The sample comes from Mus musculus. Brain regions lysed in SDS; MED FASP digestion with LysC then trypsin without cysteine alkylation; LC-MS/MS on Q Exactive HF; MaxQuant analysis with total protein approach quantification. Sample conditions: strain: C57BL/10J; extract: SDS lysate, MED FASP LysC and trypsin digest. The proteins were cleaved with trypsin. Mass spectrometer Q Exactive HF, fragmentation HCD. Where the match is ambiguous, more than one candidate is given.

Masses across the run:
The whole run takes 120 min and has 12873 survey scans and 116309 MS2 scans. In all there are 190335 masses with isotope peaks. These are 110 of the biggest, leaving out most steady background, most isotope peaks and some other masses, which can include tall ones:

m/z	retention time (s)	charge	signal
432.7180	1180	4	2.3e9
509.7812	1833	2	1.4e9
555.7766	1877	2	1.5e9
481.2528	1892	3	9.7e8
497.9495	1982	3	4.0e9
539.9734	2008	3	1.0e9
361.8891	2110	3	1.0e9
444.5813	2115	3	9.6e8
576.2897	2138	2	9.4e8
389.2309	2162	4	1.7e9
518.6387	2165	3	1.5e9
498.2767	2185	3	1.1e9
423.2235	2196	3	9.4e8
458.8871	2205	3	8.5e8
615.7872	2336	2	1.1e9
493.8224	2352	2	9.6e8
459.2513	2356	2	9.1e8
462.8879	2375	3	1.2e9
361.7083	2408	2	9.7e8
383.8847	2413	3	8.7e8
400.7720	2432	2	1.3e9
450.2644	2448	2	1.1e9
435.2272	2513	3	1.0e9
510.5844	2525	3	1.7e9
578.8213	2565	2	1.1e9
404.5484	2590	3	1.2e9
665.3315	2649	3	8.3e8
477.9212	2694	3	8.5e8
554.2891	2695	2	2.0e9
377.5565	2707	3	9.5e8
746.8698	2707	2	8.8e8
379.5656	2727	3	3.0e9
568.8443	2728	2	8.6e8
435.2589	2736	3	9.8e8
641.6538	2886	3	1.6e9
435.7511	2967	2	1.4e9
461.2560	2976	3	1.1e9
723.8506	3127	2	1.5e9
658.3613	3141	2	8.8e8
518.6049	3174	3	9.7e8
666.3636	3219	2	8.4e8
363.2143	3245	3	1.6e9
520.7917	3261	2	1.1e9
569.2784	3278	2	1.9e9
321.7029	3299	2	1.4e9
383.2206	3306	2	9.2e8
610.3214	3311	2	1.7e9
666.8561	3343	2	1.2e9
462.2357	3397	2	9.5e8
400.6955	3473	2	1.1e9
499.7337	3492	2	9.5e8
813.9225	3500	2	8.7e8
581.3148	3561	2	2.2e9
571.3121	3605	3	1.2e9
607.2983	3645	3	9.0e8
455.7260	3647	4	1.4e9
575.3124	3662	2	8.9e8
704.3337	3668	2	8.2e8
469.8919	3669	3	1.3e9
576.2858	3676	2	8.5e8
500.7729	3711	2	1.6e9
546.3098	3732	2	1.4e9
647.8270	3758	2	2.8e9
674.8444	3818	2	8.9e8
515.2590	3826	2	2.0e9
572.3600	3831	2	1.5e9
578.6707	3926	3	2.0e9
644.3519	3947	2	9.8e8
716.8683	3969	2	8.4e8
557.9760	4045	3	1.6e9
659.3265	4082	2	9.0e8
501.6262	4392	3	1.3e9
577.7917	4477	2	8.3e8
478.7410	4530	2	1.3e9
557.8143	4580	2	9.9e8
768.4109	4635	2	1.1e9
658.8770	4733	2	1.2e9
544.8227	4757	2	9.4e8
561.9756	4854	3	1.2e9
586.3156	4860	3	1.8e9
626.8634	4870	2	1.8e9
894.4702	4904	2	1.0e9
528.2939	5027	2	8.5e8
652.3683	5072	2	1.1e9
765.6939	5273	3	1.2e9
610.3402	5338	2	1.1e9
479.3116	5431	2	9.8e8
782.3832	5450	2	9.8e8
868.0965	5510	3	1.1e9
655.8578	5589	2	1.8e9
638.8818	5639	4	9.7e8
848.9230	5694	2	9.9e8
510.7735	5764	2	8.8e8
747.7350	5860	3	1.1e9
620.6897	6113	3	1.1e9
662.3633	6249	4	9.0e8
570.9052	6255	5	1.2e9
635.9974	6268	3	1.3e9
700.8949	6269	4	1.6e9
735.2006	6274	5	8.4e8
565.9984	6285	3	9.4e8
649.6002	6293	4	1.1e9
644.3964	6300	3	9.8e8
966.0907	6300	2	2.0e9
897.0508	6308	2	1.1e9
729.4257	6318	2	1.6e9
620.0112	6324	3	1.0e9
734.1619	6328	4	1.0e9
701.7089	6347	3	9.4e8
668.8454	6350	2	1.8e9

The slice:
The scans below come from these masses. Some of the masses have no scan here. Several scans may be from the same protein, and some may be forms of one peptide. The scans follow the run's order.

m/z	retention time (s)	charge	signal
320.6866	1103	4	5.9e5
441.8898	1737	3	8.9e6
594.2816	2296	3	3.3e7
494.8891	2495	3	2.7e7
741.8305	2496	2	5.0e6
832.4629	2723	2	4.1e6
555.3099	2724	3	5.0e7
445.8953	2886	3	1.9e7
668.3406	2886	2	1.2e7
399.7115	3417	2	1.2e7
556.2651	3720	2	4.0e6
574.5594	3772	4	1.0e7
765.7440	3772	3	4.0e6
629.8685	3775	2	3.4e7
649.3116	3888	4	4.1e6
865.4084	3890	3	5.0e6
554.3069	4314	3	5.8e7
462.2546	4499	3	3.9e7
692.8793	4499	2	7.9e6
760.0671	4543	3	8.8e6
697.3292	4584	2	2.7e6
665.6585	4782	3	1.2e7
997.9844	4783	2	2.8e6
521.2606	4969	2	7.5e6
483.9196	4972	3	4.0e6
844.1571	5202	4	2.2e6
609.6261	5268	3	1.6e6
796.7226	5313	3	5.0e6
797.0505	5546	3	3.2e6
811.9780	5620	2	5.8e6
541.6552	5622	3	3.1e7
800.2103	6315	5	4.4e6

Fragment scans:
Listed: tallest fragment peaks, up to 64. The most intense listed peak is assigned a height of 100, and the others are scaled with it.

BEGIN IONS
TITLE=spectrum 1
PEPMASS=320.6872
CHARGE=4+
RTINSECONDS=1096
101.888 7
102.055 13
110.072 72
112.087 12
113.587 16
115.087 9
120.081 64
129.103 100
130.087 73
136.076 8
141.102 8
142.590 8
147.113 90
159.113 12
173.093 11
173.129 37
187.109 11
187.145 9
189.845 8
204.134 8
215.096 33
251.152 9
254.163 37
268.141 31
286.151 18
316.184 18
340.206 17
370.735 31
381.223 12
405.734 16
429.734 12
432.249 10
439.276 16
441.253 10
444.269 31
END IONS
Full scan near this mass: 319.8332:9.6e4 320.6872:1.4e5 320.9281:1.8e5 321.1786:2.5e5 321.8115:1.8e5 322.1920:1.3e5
Identified fragments: no ion series assigned
Top candidate: none found

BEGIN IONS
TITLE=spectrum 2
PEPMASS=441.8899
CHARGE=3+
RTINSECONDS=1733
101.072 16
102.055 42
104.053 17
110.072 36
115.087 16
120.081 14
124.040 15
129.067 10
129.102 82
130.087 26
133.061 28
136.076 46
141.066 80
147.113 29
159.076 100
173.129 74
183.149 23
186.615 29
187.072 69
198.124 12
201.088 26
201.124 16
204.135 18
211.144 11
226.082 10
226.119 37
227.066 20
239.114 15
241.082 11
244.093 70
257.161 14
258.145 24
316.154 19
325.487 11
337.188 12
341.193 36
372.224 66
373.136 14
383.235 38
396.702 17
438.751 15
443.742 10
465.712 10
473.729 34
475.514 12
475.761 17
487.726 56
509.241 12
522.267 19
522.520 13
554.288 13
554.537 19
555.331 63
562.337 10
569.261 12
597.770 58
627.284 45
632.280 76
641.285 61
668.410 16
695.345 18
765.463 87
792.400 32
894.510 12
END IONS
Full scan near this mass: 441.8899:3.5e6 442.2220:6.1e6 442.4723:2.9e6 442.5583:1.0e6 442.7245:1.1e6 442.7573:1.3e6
Identified fragments: 101.072 [imm(Q)] | 102.055 [imm(E)] | 110.072 [imm(H)] | 129.102 [y1-18] | 130.087 [y1-17] | 147.113 [y1] | 159.076 [a2] | 187.072 [b2] | 204.135 [y2] | 341.193 [y3] | 373.136 [internal-EDQ] | 383.235 [y7^2+] | 438.751 [y8-18^2+] | 555.331 [y5] | 562.337 [internal-PIITH] | 668.410 [y6] | 765.463 [y7] | 894.510 [y8]
Top candidate: GEDQEPIITHGK (confidence 99%)
From: 1-phosphatidylinositol 4,5-bisphosphate phosphodiesterase (Plcb4, Q91UZ1)

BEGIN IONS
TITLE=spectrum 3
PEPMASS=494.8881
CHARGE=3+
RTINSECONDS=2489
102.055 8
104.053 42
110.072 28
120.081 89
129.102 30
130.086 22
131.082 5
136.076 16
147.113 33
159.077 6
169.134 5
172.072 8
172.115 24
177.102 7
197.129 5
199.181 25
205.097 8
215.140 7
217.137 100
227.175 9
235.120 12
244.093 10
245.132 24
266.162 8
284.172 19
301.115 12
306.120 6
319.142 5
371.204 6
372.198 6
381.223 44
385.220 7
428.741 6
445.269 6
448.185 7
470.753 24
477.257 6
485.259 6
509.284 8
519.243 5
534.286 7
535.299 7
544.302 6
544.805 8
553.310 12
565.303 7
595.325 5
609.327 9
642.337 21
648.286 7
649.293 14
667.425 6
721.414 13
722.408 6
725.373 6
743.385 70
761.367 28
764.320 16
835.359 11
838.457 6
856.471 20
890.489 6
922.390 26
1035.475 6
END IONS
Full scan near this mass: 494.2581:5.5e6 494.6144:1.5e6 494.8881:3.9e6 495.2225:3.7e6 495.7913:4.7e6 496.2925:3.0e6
Identified fragments: 102.055 [imm(E)] | 110.072 [imm(H)] | 120.081 [imm(F)] | 129.102 [y1-18] | 130.086 [y1-17] | 136.076 [imm(Y)] | 147.113 [y1] | 177.102 [a2] | 205.097 [b2] | 266.162 [y2-18] | 284.172 [y2] | 301.115 [internal-GNE] | 319.142 [b3] | 371.204 [y3] | 448.185 [b4] | 649.293 [y5] | 764.320 [y6] | 835.359 [y7] | 922.390 [y8] | 1035.475 [y9]
Top candidate: FGNELSADDYSHK (confidence 99%)
From: 1-phosphatidylinositol 4,5-bisphosphate phosphodiesterase (Plcb4, Q91UZ1)
Further peaks fit a co-eluting peptide: MLTFNPHK (2+), giving 245.132 [b2] | 381.223 [y3] | 642.337 [y5] | 743.385 [y6] | 856.471 [y7]

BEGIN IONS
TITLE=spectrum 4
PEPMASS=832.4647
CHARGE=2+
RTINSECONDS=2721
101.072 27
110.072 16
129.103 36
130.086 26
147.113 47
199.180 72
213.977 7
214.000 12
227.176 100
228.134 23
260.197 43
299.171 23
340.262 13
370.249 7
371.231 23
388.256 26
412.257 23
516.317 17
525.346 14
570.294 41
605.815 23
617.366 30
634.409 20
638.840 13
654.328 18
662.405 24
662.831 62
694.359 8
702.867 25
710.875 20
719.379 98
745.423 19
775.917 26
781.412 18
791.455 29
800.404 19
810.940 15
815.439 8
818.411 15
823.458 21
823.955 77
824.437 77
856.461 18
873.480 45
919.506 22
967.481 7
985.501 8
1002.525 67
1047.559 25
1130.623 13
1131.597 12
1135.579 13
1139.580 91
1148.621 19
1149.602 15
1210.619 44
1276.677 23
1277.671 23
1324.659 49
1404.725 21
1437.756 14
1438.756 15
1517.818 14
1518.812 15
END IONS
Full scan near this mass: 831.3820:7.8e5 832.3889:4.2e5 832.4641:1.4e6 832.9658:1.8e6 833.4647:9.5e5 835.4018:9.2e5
Identified fragments: 101.072 [imm(Q)] | 110.072 [imm(H)] | 129.103 [y1-18] | 130.086 [y1-17] | 147.113 [y1] | 199.180 [a2] | 227.176 [b2] | 228.134 [internal-IN] | 260.197 [y2] | 299.171 [internal-INA] | 340.262 [b3] | 370.249 [y3-18] | 371.231 [y3-17] | 388.256 [y3] | 412.257 [internal-LINA] | 516.317 [y4] | 525.346 [b5] | 570.294 [y9^2+] | 605.815 [y10^2+] | 617.366 [y5] | 634.409 [a6] | 638.840 [b11^2+] | 654.328 [y11-17^2+] | 662.405 [b6] | 662.831 [y11^2+] | 694.359 [b12-17^2+] | 702.867 [b12^2+] | 710.875 [y12-17^2+] | 719.379 [y12^2+] | 745.423 [y6] | 775.917 [y13^2+] | 791.455 [b7] | 823.458 [precursor-18^2+] | 823.955 [precursor-17^2+] | 856.461 [y7-17] | 873.480 [y7] | 919.506 [b8] | 985.501 [y8-17] | 1002.525 [y8] | 1047.559 [b9] | 1131.597 [b10-17] | 1139.580 [y9] | 1148.621 [b10] | 1210.619 [y10] | 1276.677 [b11] | 1277.671 [b11 iso1] | 1324.659 [y11] | 1404.725 [b12] | 1437.756 [y12] | 1438.756 [y12 iso1] | 1517.818 [b13] | 1518.812 [b13 iso1]
Top candidate: LLINAHEQQTQQLK (confidence 99%)
From: 1-phosphatidylinositol 4,5-bisphosphate phosphodiesterase (Plcb4, Q91UZ1)

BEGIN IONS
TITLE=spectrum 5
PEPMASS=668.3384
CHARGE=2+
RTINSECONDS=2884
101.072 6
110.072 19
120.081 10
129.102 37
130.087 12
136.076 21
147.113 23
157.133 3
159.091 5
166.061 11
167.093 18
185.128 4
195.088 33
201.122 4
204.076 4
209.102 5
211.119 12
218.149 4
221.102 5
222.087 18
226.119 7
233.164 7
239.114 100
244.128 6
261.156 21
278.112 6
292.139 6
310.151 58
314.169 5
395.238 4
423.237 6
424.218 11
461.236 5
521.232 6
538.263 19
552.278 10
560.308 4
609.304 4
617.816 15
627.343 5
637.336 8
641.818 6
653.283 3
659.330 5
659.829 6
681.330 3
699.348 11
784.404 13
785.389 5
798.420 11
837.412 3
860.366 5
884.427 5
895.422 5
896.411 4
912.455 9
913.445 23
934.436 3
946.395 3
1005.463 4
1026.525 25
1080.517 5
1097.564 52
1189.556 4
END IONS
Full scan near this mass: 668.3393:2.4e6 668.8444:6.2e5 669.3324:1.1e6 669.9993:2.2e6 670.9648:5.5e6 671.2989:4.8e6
Identified fragments: 110.072 [imm(H)] | 120.081 [imm(F)] | 129.102 [y1-18] | 130.087 [y1-17] | 136.076 [imm(Y)] | 147.113 [y1] | 157.133 [internal-AI-28] | 185.128 [internal-AI] | 209.102 [internal-HA] | 211.119 [a2] | 221.102 [b2-18] | 239.114 [b2] | 244.128 [y2-17] | 261.156 [y2] | 278.112 [internal-NY] | 292.139 [b3-18] | 310.151 [b3] | 314.169 [internal-AIE] | 395.238 [a4] | 423.237 [b4] | 424.218 [y3] | 521.232 [y4-17] | 538.263 [y4] | 552.278 [b5] | 609.304 [y10-17^2+] | 617.816 [y10^2+] | 637.336 [y5] | 659.330 [precursor-18^2+] | 659.829 [precursor-17^2+] | 681.330 [b6-18] | 699.348 [b6] | 784.404 [y6] | 798.420 [b7] | 895.422 [b8-17] | 896.411 [y7-17] | 912.455 [b8] | 913.445 [y7] | 1026.525 [y8] | 1097.564 [y9] | 1189.556 [b10]
Top candidate: THAIEFVNYNK (confidence 99%)
From: 1-phosphatidylinositol 4,5-bisphosphate phosphodiesterase (Plcb4, Q91UZ1)

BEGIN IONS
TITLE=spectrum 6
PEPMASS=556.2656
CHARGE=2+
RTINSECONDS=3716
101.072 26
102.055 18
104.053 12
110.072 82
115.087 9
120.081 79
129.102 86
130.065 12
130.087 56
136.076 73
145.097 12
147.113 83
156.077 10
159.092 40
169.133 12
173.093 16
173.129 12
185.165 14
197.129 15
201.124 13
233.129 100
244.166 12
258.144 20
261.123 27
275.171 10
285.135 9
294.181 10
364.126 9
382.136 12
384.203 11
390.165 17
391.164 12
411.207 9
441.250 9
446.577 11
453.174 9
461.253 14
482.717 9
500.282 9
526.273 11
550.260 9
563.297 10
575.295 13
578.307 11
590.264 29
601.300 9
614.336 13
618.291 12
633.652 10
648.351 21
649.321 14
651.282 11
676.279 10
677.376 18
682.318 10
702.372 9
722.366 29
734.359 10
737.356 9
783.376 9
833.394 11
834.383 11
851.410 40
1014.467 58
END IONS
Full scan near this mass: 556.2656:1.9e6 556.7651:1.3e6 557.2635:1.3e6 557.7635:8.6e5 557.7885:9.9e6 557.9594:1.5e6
Identified fragments: 101.072 [imm(Q)] | 102.055 [imm(E)] | 120.081 [imm(F)] | 129.102 [y1-18] | 130.087 [y1-17] | 136.076 [imm(Y)] | 147.113 [y1] | 159.092 [imm(W)] | 233.129 [a2] | 258.144 [y2-17] | 261.123 [b2] | 275.171 [y2] | 390.165 [b3] | 391.164 [internal-EFN] | 461.253 [y3] | 575.295 [y4] | 651.282 [b5] | 722.366 [y5] | 833.394 [y6-18] | 834.383 [y6-17] | 851.410 [y6] | 1014.467 [y7]
Top candidate: PYEFNWQK (confidence 99%)
From: 1-phosphatidylinositol 4,5-bisphosphate phosphodiesterase (Plcb4, Q91UZ1)

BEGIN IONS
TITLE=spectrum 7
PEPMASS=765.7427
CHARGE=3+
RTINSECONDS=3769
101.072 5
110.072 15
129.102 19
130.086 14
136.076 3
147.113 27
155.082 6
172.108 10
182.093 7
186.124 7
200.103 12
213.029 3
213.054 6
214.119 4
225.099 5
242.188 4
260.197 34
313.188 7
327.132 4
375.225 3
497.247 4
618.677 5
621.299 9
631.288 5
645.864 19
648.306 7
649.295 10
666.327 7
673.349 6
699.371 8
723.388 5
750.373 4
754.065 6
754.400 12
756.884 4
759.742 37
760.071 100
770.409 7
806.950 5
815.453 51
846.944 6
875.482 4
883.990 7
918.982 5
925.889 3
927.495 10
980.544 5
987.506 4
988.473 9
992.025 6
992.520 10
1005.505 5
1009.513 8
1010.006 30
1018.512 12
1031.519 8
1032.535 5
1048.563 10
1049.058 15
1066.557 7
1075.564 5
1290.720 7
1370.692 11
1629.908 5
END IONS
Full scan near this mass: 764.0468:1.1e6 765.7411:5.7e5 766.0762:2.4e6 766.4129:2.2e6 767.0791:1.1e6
Identified fragments: 101.072 [a1] | 110.072 [imm(H)] | 129.102 [y1-18] | 130.086 [y1-17] | 147.113 [y1] | 155.082 [internal-PG] | 172.108 [a2] | 182.093 [b2-18] | 200.103 [b2] | 225.099 [internal-SH] | 242.188 [y2-18] | 260.197 [y2] | 313.188 [b3] | 327.132 [internal-PND] | 375.225 [y3] | 645.864 [y12^2+] | 648.306 [b6-18] | 649.295 [b6-17] | 666.327 [b6] | 673.349 [y6] | 754.400 [b14-18^2+] | 759.742 [precursor-18^3+] | 760.071 [precursor-17^3+] | 770.409 [y7] | 806.950 [y15-17^2+] | 815.453 [y15^2+] | 846.944 [b16-17^2+] | 875.482 [y16-17^2+] | 883.990 [y16^2+] | 918.982 [y17-17^2+] | 927.495 [y17^2+] | 980.544 [y9] | 987.506 [b9-18] | 988.473 [b9-17] | 992.025 [y18^2+] | 992.520 [y18^2+ iso1] | 1005.505 [b9] | 1009.513 [b19-18^2+] | 1010.006 [b19-17^2+] | 1018.512 [b19^2+] | 1048.563 [y19^2+] | 1049.058 [y19^2+ iso1] | 1066.557 [b20-17^2+] | 1075.564 [y20-17^2+] | 1290.720 [y12] | 1629.908 [y15]
Top candidate: QALESHPLEPGRPLPSPNDLK (confidence 99%)
From: 1-phosphatidylinositol 4,5-bisphosphate phosphodiesterase (Plcb4, Q91UZ1)

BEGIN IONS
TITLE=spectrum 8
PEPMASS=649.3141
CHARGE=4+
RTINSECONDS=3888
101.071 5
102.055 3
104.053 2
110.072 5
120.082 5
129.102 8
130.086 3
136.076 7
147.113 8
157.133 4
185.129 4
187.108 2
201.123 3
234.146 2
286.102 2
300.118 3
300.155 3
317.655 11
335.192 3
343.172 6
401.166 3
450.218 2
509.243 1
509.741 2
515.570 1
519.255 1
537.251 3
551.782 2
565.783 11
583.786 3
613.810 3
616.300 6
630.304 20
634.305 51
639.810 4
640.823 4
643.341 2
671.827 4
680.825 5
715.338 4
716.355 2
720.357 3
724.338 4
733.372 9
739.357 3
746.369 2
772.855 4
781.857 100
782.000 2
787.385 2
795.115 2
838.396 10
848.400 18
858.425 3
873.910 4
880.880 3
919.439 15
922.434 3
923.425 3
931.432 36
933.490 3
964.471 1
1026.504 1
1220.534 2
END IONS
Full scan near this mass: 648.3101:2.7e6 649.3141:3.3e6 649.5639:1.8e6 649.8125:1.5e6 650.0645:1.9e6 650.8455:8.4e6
Identified fragments: 101.071 [imm(Q)] | 102.055 [imm(E)] | 104.053 [imm(M)] | 129.102 [y1-18] | 130.086 [y1-17] | 147.113 [y1] | 157.133 [internal-IA-28] | 185.129 [internal-IA] | 234.146 [y2] | 300.118 [internal-PSD] | 300.155 [internal-GIE] | 317.655 [y6^2+] | 335.192 [y3] | 343.172 [b3] | 401.166 [internal-PSDT] | 450.218 [y4] | 509.243 [b9^2+] | 537.251 [y5] | 565.783 [b10^2+] | 616.300 [y6-18] | 630.304 [b11^2+] | 634.305 [y6] | 671.827 [b12-18^2+] | 680.825 [b12^2+] | 715.338 [b13-18^2+] | 716.355 [y7-17] | 724.338 [b13^2+] | 733.372 [y7] | 772.855 [b14-18^2+] | 781.857 [b14^2+] | 838.396 [b15^2+] | 848.400 [y8] | 873.910 [b16^2+] | 919.439 [y9] | 922.434 [b17-18^2+] | 931.432 [b17^2+]
Top candidate: RADQMRAMGIETSDIADVPSDTSK (confidence 99%)
From: 1-phosphatidylinositol 4,5-bisphosphate phosphodiesterase (Plcb4, Q91UZ1)

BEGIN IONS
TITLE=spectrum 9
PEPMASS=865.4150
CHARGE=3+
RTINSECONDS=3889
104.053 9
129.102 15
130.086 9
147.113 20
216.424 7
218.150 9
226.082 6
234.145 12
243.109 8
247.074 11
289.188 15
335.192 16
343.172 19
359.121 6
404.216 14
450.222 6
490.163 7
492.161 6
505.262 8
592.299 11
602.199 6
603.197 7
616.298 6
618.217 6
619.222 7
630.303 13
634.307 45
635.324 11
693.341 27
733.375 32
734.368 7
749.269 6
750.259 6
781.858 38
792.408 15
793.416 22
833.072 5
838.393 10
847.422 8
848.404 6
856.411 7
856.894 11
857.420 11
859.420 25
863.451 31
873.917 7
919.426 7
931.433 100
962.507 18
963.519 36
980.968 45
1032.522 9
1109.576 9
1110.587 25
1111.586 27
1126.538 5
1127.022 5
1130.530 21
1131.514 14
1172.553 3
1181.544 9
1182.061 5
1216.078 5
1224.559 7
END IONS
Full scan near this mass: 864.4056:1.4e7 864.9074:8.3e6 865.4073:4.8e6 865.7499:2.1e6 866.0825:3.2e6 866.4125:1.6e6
The same neutral mass as scan 8, at another charge and at about the same time. Shared peaks include that scan's y1, y2, y3, y4, y6, y7, y8 and y9.
Identified fragments: 104.053 [imm(M)] | 129.102 [y1-18] | 130.086 [y1-17] | 147.113 [y1] | 234.145 [y2] | 335.192 [y3] | 343.172 [b3] | 450.222 [y4] | 616.298 [y6-18] | 630.303 [b11^2+] | 634.307 [y6] | 733.375 [y7] | 781.858 [b14^2+] | 838.393 [b15^2+] | 848.404 [y8] | 859.420 [precursor-18^3+] | 873.917 [b16^2+] | 919.426 [y9] | 931.433 [b17^2+] | 980.968 [b18^2+] | 1032.522 [y10] | 1126.538 [y21^2+] | 1130.530 [b21^2+] | 1172.553 [b22-17^2+] | 1224.559 [b23^2+]
Top candidate: RADQMRAMGIETSDIADVPSDTSK (confidence 90%)
From: 1-phosphatidylinositol 4,5-bisphosphate phosphodiesterase (Plcb4, Q91UZ1)

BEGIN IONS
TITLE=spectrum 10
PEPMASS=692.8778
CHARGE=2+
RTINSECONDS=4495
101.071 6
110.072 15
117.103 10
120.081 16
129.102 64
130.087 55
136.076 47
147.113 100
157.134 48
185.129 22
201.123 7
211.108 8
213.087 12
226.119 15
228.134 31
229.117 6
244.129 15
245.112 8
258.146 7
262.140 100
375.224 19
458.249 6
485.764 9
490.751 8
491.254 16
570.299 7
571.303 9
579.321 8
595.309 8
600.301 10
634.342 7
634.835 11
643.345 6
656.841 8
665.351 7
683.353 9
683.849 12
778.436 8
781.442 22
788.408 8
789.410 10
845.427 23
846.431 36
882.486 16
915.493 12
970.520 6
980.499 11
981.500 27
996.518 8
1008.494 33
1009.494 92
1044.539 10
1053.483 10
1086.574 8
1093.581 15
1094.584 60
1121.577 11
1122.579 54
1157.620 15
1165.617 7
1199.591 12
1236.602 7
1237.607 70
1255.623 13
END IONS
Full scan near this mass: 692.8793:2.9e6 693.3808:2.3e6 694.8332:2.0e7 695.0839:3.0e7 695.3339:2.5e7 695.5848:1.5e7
Identified fragments: 101.071 [imm(Q)] | 110.072 [imm(H)] | 120.081 [imm(F)] | 129.102 [y1-18] | 130.087 [y1-17] | 147.113 [y1] | 211.108 [b2-17] | 228.134 [b2] | 258.146 [y2-18] | 458.249 [y7^2+] | 579.321 [y9^2+] | 634.342 [y10-18^2+] | 634.835 [y10-17^2+] | 643.345 [y10^2+] | 665.351 [y5] | 778.436 [y6] | 915.493 [y7] | 996.518 [b8] | 1044.539 [y8] | 1157.620 [y9]
Top candidate: VQLEHLEFLEK (confidence 99%)
From: 1-phosphatidylinositol 4,5-bisphosphate phosphodiesterase (Plcb4, Q91UZ1)

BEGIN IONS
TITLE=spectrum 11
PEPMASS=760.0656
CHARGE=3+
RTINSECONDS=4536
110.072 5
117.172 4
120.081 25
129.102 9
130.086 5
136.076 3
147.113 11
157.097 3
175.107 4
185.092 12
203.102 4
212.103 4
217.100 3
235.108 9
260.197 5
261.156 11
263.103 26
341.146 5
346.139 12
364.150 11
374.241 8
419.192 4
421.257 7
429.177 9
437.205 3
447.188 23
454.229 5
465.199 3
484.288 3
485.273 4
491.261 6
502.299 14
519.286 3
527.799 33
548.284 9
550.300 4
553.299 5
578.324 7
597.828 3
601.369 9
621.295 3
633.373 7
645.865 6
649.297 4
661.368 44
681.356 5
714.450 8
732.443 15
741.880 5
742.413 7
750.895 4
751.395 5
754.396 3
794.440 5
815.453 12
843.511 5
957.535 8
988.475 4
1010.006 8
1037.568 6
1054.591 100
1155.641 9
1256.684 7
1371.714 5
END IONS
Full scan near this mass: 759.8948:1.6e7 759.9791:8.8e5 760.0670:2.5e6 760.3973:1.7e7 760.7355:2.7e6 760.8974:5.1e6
Against scan 7, the neutral mass is about 17.03 Da lighter. Recurring here: that scan's y1, y2, y12^2+ and y15^2+. Shifted by that mass, divided by the ion's charge: that scan's b6 to 649.297, b9 to 988.475, b19^2+ to 1010.006.
Identified fragments: 110.072 [imm(H)] | 129.102 [y1-18] | 130.086 [y1-17] | 147.113 [y1] | 260.197 [y2] | 645.865 [y12^2+] | 649.297 [b6] | 754.396 [precursor-17^3+] | 815.453 [y15^2+] | 988.475 [b9] | 1010.006 [b19^2+]
Top candidate: (-17.03)-QALESHPLEPGRPLPSPNDLK (confidence 60%) or something unlisted (confidence 40%)
From: 1-phosphatidylinositol 4,5-bisphosphate phosphodiesterase (Plcb4, Q91UZ1), if the peptide is right

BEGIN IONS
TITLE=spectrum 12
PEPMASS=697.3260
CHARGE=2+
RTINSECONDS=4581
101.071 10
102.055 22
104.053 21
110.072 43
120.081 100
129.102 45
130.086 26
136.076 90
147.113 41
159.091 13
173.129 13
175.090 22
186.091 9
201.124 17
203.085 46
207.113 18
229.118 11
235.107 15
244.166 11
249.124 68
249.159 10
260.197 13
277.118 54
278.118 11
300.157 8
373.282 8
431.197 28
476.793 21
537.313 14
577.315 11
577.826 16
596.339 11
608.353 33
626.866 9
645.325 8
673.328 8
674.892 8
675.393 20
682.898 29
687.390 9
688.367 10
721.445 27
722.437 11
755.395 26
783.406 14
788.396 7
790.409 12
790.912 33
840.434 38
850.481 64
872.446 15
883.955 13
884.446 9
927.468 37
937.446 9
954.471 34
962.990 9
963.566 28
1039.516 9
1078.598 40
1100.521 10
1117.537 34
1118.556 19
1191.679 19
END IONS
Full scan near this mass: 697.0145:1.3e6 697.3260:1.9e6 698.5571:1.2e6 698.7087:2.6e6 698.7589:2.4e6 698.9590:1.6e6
Identified fragments: 102.055 [imm(E)] | 120.081 [imm(F)] | 129.102 [y1-18] | 130.086 [y1-17] | 136.076 [imm(Y)] | 147.113 [y1] | 249.124 [a2] | 260.197 [y2] | 277.118 [b2] | 373.282 [y3] | 783.406 [y7] | 840.434 [y8] | 937.446 [y9-17] | 954.471 [y9] | 1117.537 [y10]
Top candidate: FEYNGSCGYLLK (confidence 99%)
From: 1-phosphatidylinositol 4,5-bisphosphate phosphodiesterase (Plcb4, Q91UZ1)

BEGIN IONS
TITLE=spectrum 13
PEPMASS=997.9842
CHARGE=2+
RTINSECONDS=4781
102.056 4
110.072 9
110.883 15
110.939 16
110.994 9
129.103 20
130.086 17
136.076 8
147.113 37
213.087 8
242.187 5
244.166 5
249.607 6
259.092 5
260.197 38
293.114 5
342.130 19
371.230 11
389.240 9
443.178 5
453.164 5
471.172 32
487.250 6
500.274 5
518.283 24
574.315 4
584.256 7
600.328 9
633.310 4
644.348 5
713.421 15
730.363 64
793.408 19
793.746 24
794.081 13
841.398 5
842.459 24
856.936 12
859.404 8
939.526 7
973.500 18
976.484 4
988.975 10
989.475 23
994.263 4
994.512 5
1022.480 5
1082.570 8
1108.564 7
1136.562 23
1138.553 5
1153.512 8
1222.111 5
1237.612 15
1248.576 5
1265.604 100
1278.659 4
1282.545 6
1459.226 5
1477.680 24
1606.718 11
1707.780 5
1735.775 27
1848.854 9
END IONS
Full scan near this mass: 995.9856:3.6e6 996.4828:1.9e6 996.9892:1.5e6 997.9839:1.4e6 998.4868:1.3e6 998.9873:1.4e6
Identified fragments: 102.056 [imm(E)] | 129.103 [y1-18] | 130.086 [y1-17] | 136.076 [imm(Y)] | 147.113 [y1] | 213.087 [internal-PD] | 242.187 [y2-18] | 259.092 [internal-EE] | 260.197 [y2] | 293.114 [internal-YE] | 342.130 [internal-EPD] | 371.230 [y3-18] | 389.240 [y3] | 471.172 [internal-EPDE] | 487.250 [b4] | 500.274 [y4-18] | 518.283 [y4] | 584.256 [internal-PDEEL] | 600.328 [b5] | 633.310 [y5] | 713.421 [b6] | 730.363 [y6] | 841.398 [y7-18] | 842.459 [b7] | 859.404 [y7] | 973.500 [b8] | 988.975 [precursor-18^2+] | 989.475 [precursor-17^2+] | 1022.480 [y8] | 1108.564 [a9] | 1136.562 [b9] | 1153.512 [y9] | 1237.612 [a10] | 1248.576 [b10-17] | 1265.604 [b10] | 1282.545 [y10] | 1477.680 [b12] | 1606.718 [b13] | 1707.780 [a14] | 1735.775 [b14] | 1848.854 [b15]
Top candidate: RAMQIIEMYEPDEELK (confidence 99%)
From: 1-phosphatidylinositol 4,5-bisphosphate phosphodiesterase (Plcb4, Q91UZ1)

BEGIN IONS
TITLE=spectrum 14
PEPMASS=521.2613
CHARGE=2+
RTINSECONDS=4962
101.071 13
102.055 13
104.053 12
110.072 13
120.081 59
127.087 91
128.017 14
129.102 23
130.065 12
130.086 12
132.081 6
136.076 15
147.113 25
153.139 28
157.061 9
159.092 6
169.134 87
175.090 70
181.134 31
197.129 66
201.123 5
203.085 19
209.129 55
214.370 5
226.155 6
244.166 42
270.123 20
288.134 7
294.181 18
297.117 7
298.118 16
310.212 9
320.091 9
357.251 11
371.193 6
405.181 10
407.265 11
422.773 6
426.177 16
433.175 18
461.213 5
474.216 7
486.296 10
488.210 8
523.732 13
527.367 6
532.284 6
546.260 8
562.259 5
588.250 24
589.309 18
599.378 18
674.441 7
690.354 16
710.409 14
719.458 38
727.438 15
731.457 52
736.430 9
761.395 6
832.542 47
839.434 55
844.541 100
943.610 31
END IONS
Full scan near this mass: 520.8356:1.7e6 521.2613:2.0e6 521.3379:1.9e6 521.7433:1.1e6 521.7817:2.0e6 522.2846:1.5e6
Identified fragments: 104.053 [imm(M)] | 120.081 [imm(F)] | 129.102 [y1-18] | 130.086 [y1-17] | 147.113 [y1] | 175.090 [a2] | 203.085 [b2] | 294.181 [y2] | 320.091 [internal-CTD] | 407.265 [y3] | 433.175 [internal-CTDI] | 736.430 [y6] | 839.434 [y7]
Top candidate: AMCTDILFK (confidence 99%)
From: 1-phosphatidylinositol 4,5-bisphosphate phosphodiesterase (Plcb4, Q91UZ1)

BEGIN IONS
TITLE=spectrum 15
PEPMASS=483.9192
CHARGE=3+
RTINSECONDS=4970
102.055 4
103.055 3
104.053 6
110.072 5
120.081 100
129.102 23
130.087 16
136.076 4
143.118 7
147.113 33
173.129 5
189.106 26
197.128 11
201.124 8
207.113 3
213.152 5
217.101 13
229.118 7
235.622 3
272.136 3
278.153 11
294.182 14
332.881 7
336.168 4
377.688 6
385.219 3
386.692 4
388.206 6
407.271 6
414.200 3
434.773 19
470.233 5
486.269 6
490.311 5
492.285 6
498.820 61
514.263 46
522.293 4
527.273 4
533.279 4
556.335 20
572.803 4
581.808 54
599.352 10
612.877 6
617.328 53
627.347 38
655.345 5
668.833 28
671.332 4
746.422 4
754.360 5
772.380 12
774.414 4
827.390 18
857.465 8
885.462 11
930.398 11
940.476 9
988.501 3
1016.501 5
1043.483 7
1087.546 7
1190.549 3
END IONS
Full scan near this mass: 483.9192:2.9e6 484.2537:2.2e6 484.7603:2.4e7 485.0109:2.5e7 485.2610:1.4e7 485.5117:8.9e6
Identified fragments: 102.055 [imm(E)] | 120.081 [imm(F)] | 129.102 [y1-18] | 130.087 [y1-17] | 147.113 [y1] | 189.106 [a2] | 217.101 [b2] | 294.182 [y2] | 470.233 [internal-PRTD] | 486.269 [internal-RTDI] | 522.293 [y4] | 617.328 [y10^2+] | 668.833 [y11^2+] | 1043.483 [b9]
Top candidate: ICPRTDIEDLFK (confidence 99%)
From: 1-phosphatidylinositol 4,5-bisphosphate phosphodiesterase (Plcb4, Q91UZ1)
Further peaks fit a co-eluting peptide: DRIEIFPSRMAQTIMK (4+), giving 272.136 [b2] | 278.153 [y2] | 385.219 [b3] | 492.285 [y4] | 514.263 [b4] | 627.347 [b5] | 774.414 [b6]

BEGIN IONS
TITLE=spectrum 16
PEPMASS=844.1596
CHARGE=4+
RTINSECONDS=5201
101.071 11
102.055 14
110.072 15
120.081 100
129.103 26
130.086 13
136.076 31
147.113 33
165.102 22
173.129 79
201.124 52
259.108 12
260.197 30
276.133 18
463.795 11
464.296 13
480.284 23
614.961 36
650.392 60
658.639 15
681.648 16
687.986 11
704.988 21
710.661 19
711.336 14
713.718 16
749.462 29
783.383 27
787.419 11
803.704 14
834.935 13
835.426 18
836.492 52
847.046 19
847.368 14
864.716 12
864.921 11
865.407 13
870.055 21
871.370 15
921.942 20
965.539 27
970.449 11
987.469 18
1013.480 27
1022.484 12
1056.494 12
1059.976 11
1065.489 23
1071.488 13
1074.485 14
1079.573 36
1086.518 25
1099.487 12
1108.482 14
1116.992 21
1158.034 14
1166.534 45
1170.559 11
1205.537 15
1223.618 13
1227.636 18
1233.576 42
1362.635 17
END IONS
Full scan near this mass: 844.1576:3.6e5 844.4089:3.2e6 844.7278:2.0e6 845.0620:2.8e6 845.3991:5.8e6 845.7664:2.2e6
Identified fragments: 101.071 [imm(Q)] | 102.055 [imm(E)] | 110.072 [imm(H)] | 120.081 [imm(F)] | 129.103 [y1-18] | 130.086 [y1-17] | 136.076 [imm(Y)] | 147.113 [y1] | 259.108 [b2-17] | 260.197 [y2] | 276.133 [b2] | 480.284 [y4] | 614.961 [b15^3+] | 650.392 [y6] | 658.639 [b16^3+] | 749.462 [y7] | 783.383 [b13^2+] | 803.704 [b20^3+] | 836.492 [y8] | 864.921 [b14^2+] | 921.942 [b15^2+] | 965.539 [y9] | 987.469 [b16^2+] | 1065.489 [b18-18^2+] | 1074.485 [b18^2+] | 1079.573 [y10] | 1362.635 [b23^2+]
Top candidate: FQGFHVAEERNIHYNMSSFNESVGLGYLK (confidence 99%)
From: 1-phosphatidylinositol 4,5-bisphosphate phosphodiesterase (Plcb4, Q91UZ1)

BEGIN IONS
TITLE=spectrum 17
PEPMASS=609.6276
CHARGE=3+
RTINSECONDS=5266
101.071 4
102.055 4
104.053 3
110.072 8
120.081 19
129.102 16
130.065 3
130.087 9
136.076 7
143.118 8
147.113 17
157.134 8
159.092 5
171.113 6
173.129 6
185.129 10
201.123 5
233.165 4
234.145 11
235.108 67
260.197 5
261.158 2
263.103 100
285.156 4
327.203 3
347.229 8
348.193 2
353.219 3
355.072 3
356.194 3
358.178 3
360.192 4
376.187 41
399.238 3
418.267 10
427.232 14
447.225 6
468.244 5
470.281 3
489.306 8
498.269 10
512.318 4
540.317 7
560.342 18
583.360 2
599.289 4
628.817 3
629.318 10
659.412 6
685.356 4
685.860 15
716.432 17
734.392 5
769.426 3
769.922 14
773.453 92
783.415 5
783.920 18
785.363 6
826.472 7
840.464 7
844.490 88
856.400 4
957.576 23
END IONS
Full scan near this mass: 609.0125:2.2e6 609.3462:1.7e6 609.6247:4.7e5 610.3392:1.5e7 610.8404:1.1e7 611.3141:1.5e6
Identified fragments: 101.071 [imm(Q)] | 102.055 [imm(E)] | 104.053 [imm(M)] | 129.102 [y1-18] | 130.087 [y1-17] | 136.076 [imm(Y)] | 143.118 [a2] | 147.113 [y1] | 159.092 [imm(W)] | 171.113 [b2] | 353.219 [b4-18] | 468.244 [y4] | 599.289 [y5] | 785.363 [y6] | 856.400 [y7]
Top candidate: GLVTVEDEQAWMASYK (confidence 90%)
From: 1-phosphatidylinositol 4,5-bisphosphate phosphodiesterase (Plcb4, Q91UZ1)
Further peaks fit a co-eluting peptide: DFLAGGVAAAISK (2+), giving 234.145 [y2] | 263.103 [b2] | 347.229 [y3] | 376.187 [b3] | 418.267 [y4] | 447.225 [b4] | 489.306 [y5] | 560.342 [y6] | 659.412 [y7] | 716.432 [y8] | 773.453 [y9] | 844.490 [y10] | 957.576 [y11]

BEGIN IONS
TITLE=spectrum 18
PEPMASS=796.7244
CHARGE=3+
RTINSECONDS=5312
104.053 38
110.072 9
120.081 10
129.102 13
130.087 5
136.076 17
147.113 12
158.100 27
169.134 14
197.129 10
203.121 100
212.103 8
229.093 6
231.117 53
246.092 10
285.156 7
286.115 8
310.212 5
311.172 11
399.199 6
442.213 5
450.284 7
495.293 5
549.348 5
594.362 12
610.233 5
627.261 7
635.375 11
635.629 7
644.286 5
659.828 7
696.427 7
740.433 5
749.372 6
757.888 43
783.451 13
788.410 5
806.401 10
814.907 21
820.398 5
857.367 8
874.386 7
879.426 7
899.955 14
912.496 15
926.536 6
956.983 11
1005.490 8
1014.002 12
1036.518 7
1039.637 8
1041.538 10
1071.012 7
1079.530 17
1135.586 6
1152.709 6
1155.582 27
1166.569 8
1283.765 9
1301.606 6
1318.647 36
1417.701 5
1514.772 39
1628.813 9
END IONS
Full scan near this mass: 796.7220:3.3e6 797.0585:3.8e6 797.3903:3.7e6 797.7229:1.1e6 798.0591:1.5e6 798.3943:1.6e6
Identified fragments: 104.053 [imm(M)] | 120.081 [imm(F)] | 129.102 [y1-18] | 130.087 [y1-17] | 136.076 [imm(Y)] | 147.113 [y1] | 169.134 [internal-PV-28] | 197.129 [internal-PV] | 203.121 [a2] | 212.103 [internal-NP] | 229.093 [internal-NN] | 231.117 [b2] | 246.092 [internal-MN] | 285.156 [internal-NGL] | 286.115 [internal-NNG] | 311.172 [internal-NPV] | 399.199 [internal-NNGL] | 450.284 [y3] | 549.348 [y4] | 659.828 [y10^2+] | 696.427 [y5] | 749.372 [y12-17^2+] | 757.888 [y12^2+] | 783.451 [y6] | 806.401 [y13-17^2+] | 814.907 [y13^2+] | 857.367 [b8-17] | 874.386 [b8] | 899.955 [y15^2+] | 912.496 [y7] | 956.983 [y16^2+] | 1005.490 [y17-17^2+] | 1014.002 [y17^2+] | 1041.538 [y8] | 1071.012 [y18-17^2+] | 1079.530 [y18^2+] | 1155.582 [y9] | 1301.606 [y10-17] | 1318.647 [y10] | 1417.701 [y11] | 1514.772 [y12] | 1628.813 [y13]
Top candidate: MVMNNGLNPVYNEESFVFRK (confidence 99%)
From: 1-phosphatidylinositol 4,5-bisphosphate phosphodiesterase (Plcb4, Q91UZ1)

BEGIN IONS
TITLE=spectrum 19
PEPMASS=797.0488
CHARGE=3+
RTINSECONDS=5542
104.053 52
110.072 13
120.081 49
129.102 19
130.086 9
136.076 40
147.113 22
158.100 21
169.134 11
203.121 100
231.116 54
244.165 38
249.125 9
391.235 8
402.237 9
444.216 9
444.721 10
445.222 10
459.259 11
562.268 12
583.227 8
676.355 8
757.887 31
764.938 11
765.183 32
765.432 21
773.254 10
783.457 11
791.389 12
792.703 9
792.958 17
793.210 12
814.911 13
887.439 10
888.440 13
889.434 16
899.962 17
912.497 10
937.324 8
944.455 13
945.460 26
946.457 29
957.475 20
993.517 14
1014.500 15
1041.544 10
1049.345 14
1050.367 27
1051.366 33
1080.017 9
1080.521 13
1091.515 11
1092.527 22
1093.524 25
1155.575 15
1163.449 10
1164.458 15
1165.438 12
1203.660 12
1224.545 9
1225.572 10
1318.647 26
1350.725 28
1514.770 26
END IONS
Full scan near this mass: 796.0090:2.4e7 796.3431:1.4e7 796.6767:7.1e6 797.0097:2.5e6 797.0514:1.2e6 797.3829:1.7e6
Compared with scan 18, the neutral mass is about 0.97 Da heavier. Shared peaks include that scan's y7, y8, y9, y10, y12, y12^2+, y13^2+ and y15^2+. Moved by the same mass, divided by the ion's charge: scan 18's y16^2+ to 957.475, y17^2+ to 1014.500, y18^2+ to 1080.017.
Identified fragments: 104.053 [imm(M)] | 120.081 [imm(F)] | 129.102 [y1-18] | 130.086 [y1-17] | 136.076 [imm(Y)] | 147.113 [y1] | 203.121 [a2] | 231.116 [b2] | 757.887 [y12^2+] | 783.457 [y6] | 814.911 [y13^2+] | 899.962 [y15^2+] | 912.497 [y7] | 957.475 [y16^2+] | 1014.500 [y17^2+] | 1041.544 [y8] | 1080.017 [y18^2+] | 1080.521 [y18^2+ iso1] | 1155.575 [y9] | 1318.647 [y10] | 1514.770 [y12]
Top candidate: MVMNN(+0.98)GLNPVYNEESFVFRK (confidence 98%)
From: 1-phosphatidylinositol 4,5-bisphosphate phosphodiesterase (Plcb4, Q91UZ1)

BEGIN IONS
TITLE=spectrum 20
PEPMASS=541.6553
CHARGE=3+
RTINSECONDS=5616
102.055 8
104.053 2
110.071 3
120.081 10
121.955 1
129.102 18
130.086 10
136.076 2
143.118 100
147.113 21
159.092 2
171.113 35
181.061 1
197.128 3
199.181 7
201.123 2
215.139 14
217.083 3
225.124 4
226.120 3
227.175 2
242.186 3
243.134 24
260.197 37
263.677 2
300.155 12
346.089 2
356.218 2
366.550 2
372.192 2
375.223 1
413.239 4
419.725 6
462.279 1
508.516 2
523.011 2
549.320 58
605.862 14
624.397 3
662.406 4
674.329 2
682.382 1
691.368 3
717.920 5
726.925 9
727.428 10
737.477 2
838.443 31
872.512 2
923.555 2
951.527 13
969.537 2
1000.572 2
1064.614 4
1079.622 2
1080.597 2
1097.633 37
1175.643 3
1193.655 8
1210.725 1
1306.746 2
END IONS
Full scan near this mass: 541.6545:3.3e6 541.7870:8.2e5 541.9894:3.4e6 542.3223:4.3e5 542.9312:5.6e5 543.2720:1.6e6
Identified fragments: 102.055 [imm(E)] | 129.102 [y1-18] | 130.086 [y1-17] | 143.118 [a2] | 147.113 [y1] | 171.113 [b2] | 199.181 [internal-LI-28] | 215.139 [internal-IE-28] | 225.124 [internal-IE-18] | 226.120 [internal-PQ] | 227.175 [internal-LI] | 242.186 [y2-18] | 243.134 [internal-IE] | 260.197 [y2] | 300.155 [b3] | 356.218 [internal-IEL] | 375.223 [y3] | 413.239 [b4] | 549.320 [y9^2+] | 605.862 [y10^2+] | 662.406 [y11^2+] | 682.382 [b12^2+] | 717.920 [y12-18^2+] | 726.925 [y12^2+] | 727.428 [y12^2+ iso1] | 872.512 [y7] | 1000.572 [y8] | 1079.622 [y9-18] | 1080.597 [y9-17] | 1097.633 [y9] | 1210.725 [y10]
Top candidate: GIELIPQVRIEDLK (confidence 99%)
From: 1-phosphatidylinositol 4,5-bisphosphate phosphodiesterase (Plcb4, Q91UZ1)

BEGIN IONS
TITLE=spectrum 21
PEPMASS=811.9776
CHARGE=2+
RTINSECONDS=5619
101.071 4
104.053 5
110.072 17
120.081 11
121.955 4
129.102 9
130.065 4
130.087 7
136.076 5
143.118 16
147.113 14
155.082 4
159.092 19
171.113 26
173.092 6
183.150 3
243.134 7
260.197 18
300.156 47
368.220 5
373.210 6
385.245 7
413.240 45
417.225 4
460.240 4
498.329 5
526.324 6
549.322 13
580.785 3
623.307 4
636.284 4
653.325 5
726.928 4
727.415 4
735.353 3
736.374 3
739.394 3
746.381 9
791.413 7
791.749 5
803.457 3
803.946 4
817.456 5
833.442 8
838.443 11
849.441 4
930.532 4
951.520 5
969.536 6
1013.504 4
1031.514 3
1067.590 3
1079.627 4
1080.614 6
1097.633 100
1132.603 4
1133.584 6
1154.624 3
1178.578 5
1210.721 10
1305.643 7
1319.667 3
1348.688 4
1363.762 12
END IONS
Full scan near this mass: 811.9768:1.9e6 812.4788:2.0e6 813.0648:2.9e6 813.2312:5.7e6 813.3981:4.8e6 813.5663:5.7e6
The same neutral mass as scan 20, in a different charge state and at about the same time. Shared peaks include scan 20's b3, b4, y1, y2, y9, y9^2+, y10 and y12^2+.
Identified fragments: 101.071 [imm(Q)] | 129.102 [y1-18] | 130.087 [y1-17] | 143.118 [a2] | 147.113 [y1] | 171.113 [b2] | 243.134 [internal-IE] | 260.197 [y2] | 300.156 [b3] | 385.245 [a4] | 413.240 [b4] | 498.329 [a5] | 526.324 [b5] | 549.322 [y9^2+] | 726.928 [y12^2+] | 1079.627 [y9-18] | 1080.614 [y9-17] | 1097.633 [y9] | 1210.721 [y10] | 1363.762 [b12]
Top candidate: GIELIPQVRIEDLK (confidence 90%)
From: 1-phosphatidylinositol 4,5-bisphosphate phosphodiesterase (Plcb4, Q91UZ1)

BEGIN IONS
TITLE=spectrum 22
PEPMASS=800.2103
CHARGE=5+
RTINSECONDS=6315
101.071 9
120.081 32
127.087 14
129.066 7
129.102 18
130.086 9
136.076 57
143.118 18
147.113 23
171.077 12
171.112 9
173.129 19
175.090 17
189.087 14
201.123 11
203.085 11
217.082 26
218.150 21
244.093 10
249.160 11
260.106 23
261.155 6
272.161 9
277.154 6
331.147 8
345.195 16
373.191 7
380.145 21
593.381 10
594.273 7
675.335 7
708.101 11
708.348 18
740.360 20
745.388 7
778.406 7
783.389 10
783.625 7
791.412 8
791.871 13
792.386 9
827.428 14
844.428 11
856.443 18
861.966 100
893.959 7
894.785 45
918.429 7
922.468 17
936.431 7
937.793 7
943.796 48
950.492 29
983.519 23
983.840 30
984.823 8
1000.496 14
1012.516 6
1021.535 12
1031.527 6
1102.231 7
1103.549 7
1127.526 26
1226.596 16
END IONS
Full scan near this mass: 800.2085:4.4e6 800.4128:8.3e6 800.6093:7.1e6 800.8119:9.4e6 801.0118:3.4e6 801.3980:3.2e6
Identified fragments: 101.071 [imm(Q)] | 120.081 [imm(F)] | 129.102 [y1-18] | 130.086 [y1-17] | 136.076 [imm(Y)] | 147.113 [y1] | 189.087 [a2] | 201.123 [y2-17] | 217.082 [b2] | 218.150 [y2] | 244.093 [internal-DQ] | 249.160 [internal-YL-28] | 277.154 [internal-YL] | 380.145 [b3] | 594.273 [b5] | 675.335 [b6-18] | 740.360 [y6] | 861.966 [y14^2+] | 918.429 [b8-18] | 936.431 [b8] | 950.492 [y23^3+] | 1102.231 [y27^3+]
Top candidate: TDYLTVDQLVSFLNEHQRDPRLNEILFPFYDAK (confidence 90%)
From: 1-phosphatidylinositol 4,5-bisphosphate phosphodiesterase (Plcb4, Q91UZ1)

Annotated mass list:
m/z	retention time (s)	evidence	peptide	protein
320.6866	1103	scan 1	unknown	-
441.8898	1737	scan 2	GEDQEPIITHGK	Plcb4
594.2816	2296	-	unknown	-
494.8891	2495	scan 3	FGNELSADDYSHK	Plcb4
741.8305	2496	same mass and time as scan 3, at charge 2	FGNELSADDYSHK	Plcb4
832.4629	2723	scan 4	LLINAHEQQTQQLK	Plcb4
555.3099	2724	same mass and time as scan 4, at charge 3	LLINAHEQQTQQLK	Plcb4
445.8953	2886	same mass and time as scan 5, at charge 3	THAIEFVNYNK	Plcb4
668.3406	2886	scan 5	THAIEFVNYNK	Plcb4
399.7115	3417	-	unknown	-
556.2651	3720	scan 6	PYEFNWQK	Plcb4
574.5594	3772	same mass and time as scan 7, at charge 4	QALESHPLEPGRPLPSPNDLK	Plcb4
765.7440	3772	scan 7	QALESHPLEPGRPLPSPNDLK	Plcb4
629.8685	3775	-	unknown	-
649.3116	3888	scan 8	RADQMRAMGIETSDIADVPSDTSK	Plcb4
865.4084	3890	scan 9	RADQMRAMGIETSDIADVPSDTSK	Plcb4
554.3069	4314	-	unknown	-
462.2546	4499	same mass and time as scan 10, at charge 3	VQLEHLEFLEK	Plcb4
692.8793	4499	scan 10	VQLEHLEFLEK	Plcb4
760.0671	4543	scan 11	(-17.03)-QALESHPLEPGRPLPSPNDLK (uncertain)	Plcb4, if the peptide is right
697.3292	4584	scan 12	FEYNGSCGYLLK	Plcb4
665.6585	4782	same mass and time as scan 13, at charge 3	RAMQIIEMYEPDEELK	Plcb4
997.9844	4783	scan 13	RAMQIIEMYEPDEELK	Plcb4
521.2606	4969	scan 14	AMCTDILFK	Plcb4
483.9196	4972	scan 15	ICPRTDIEDLFK	Plcb4
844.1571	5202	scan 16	FQGFHVAEERNIHYNMSSFNESVGLGYLK	Plcb4
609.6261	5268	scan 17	GLVTVEDEQAWMASYK	Plcb4
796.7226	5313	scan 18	MVMNNGLNPVYNEESFVFRK	Plcb4
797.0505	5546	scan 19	MVMNN(+0.98)GLNPVYNEESFVFRK	Plcb4
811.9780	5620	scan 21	GIELIPQVRIEDLK	Plcb4
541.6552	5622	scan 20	GIELIPQVRIEDLK	Plcb4
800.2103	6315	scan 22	TDYLTVDQLVSFLNEHQRDPRLNEILFPFYDAK	Plcb4

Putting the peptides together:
- Scans 2, 3, 4, 5, 6, 7, 8, 9, 10, 12, 13, 14, 15, 16, 17, 18, 19, 20, 21 and 22: 17 peptides of 1-phosphatidylinositol 4,5-bisphosphate phosphodiesterase (Plcb4, Q91UZ1). These scans cover residues 4-11, 216-227, 234-282, 366-386, 435-455, 516-528, 538-553, 577-616, 665-676, 742-761, 848-871, 910-923, 1053-1066 and 1139-1149 of its 1175 residues. Scan 11 may belong here too.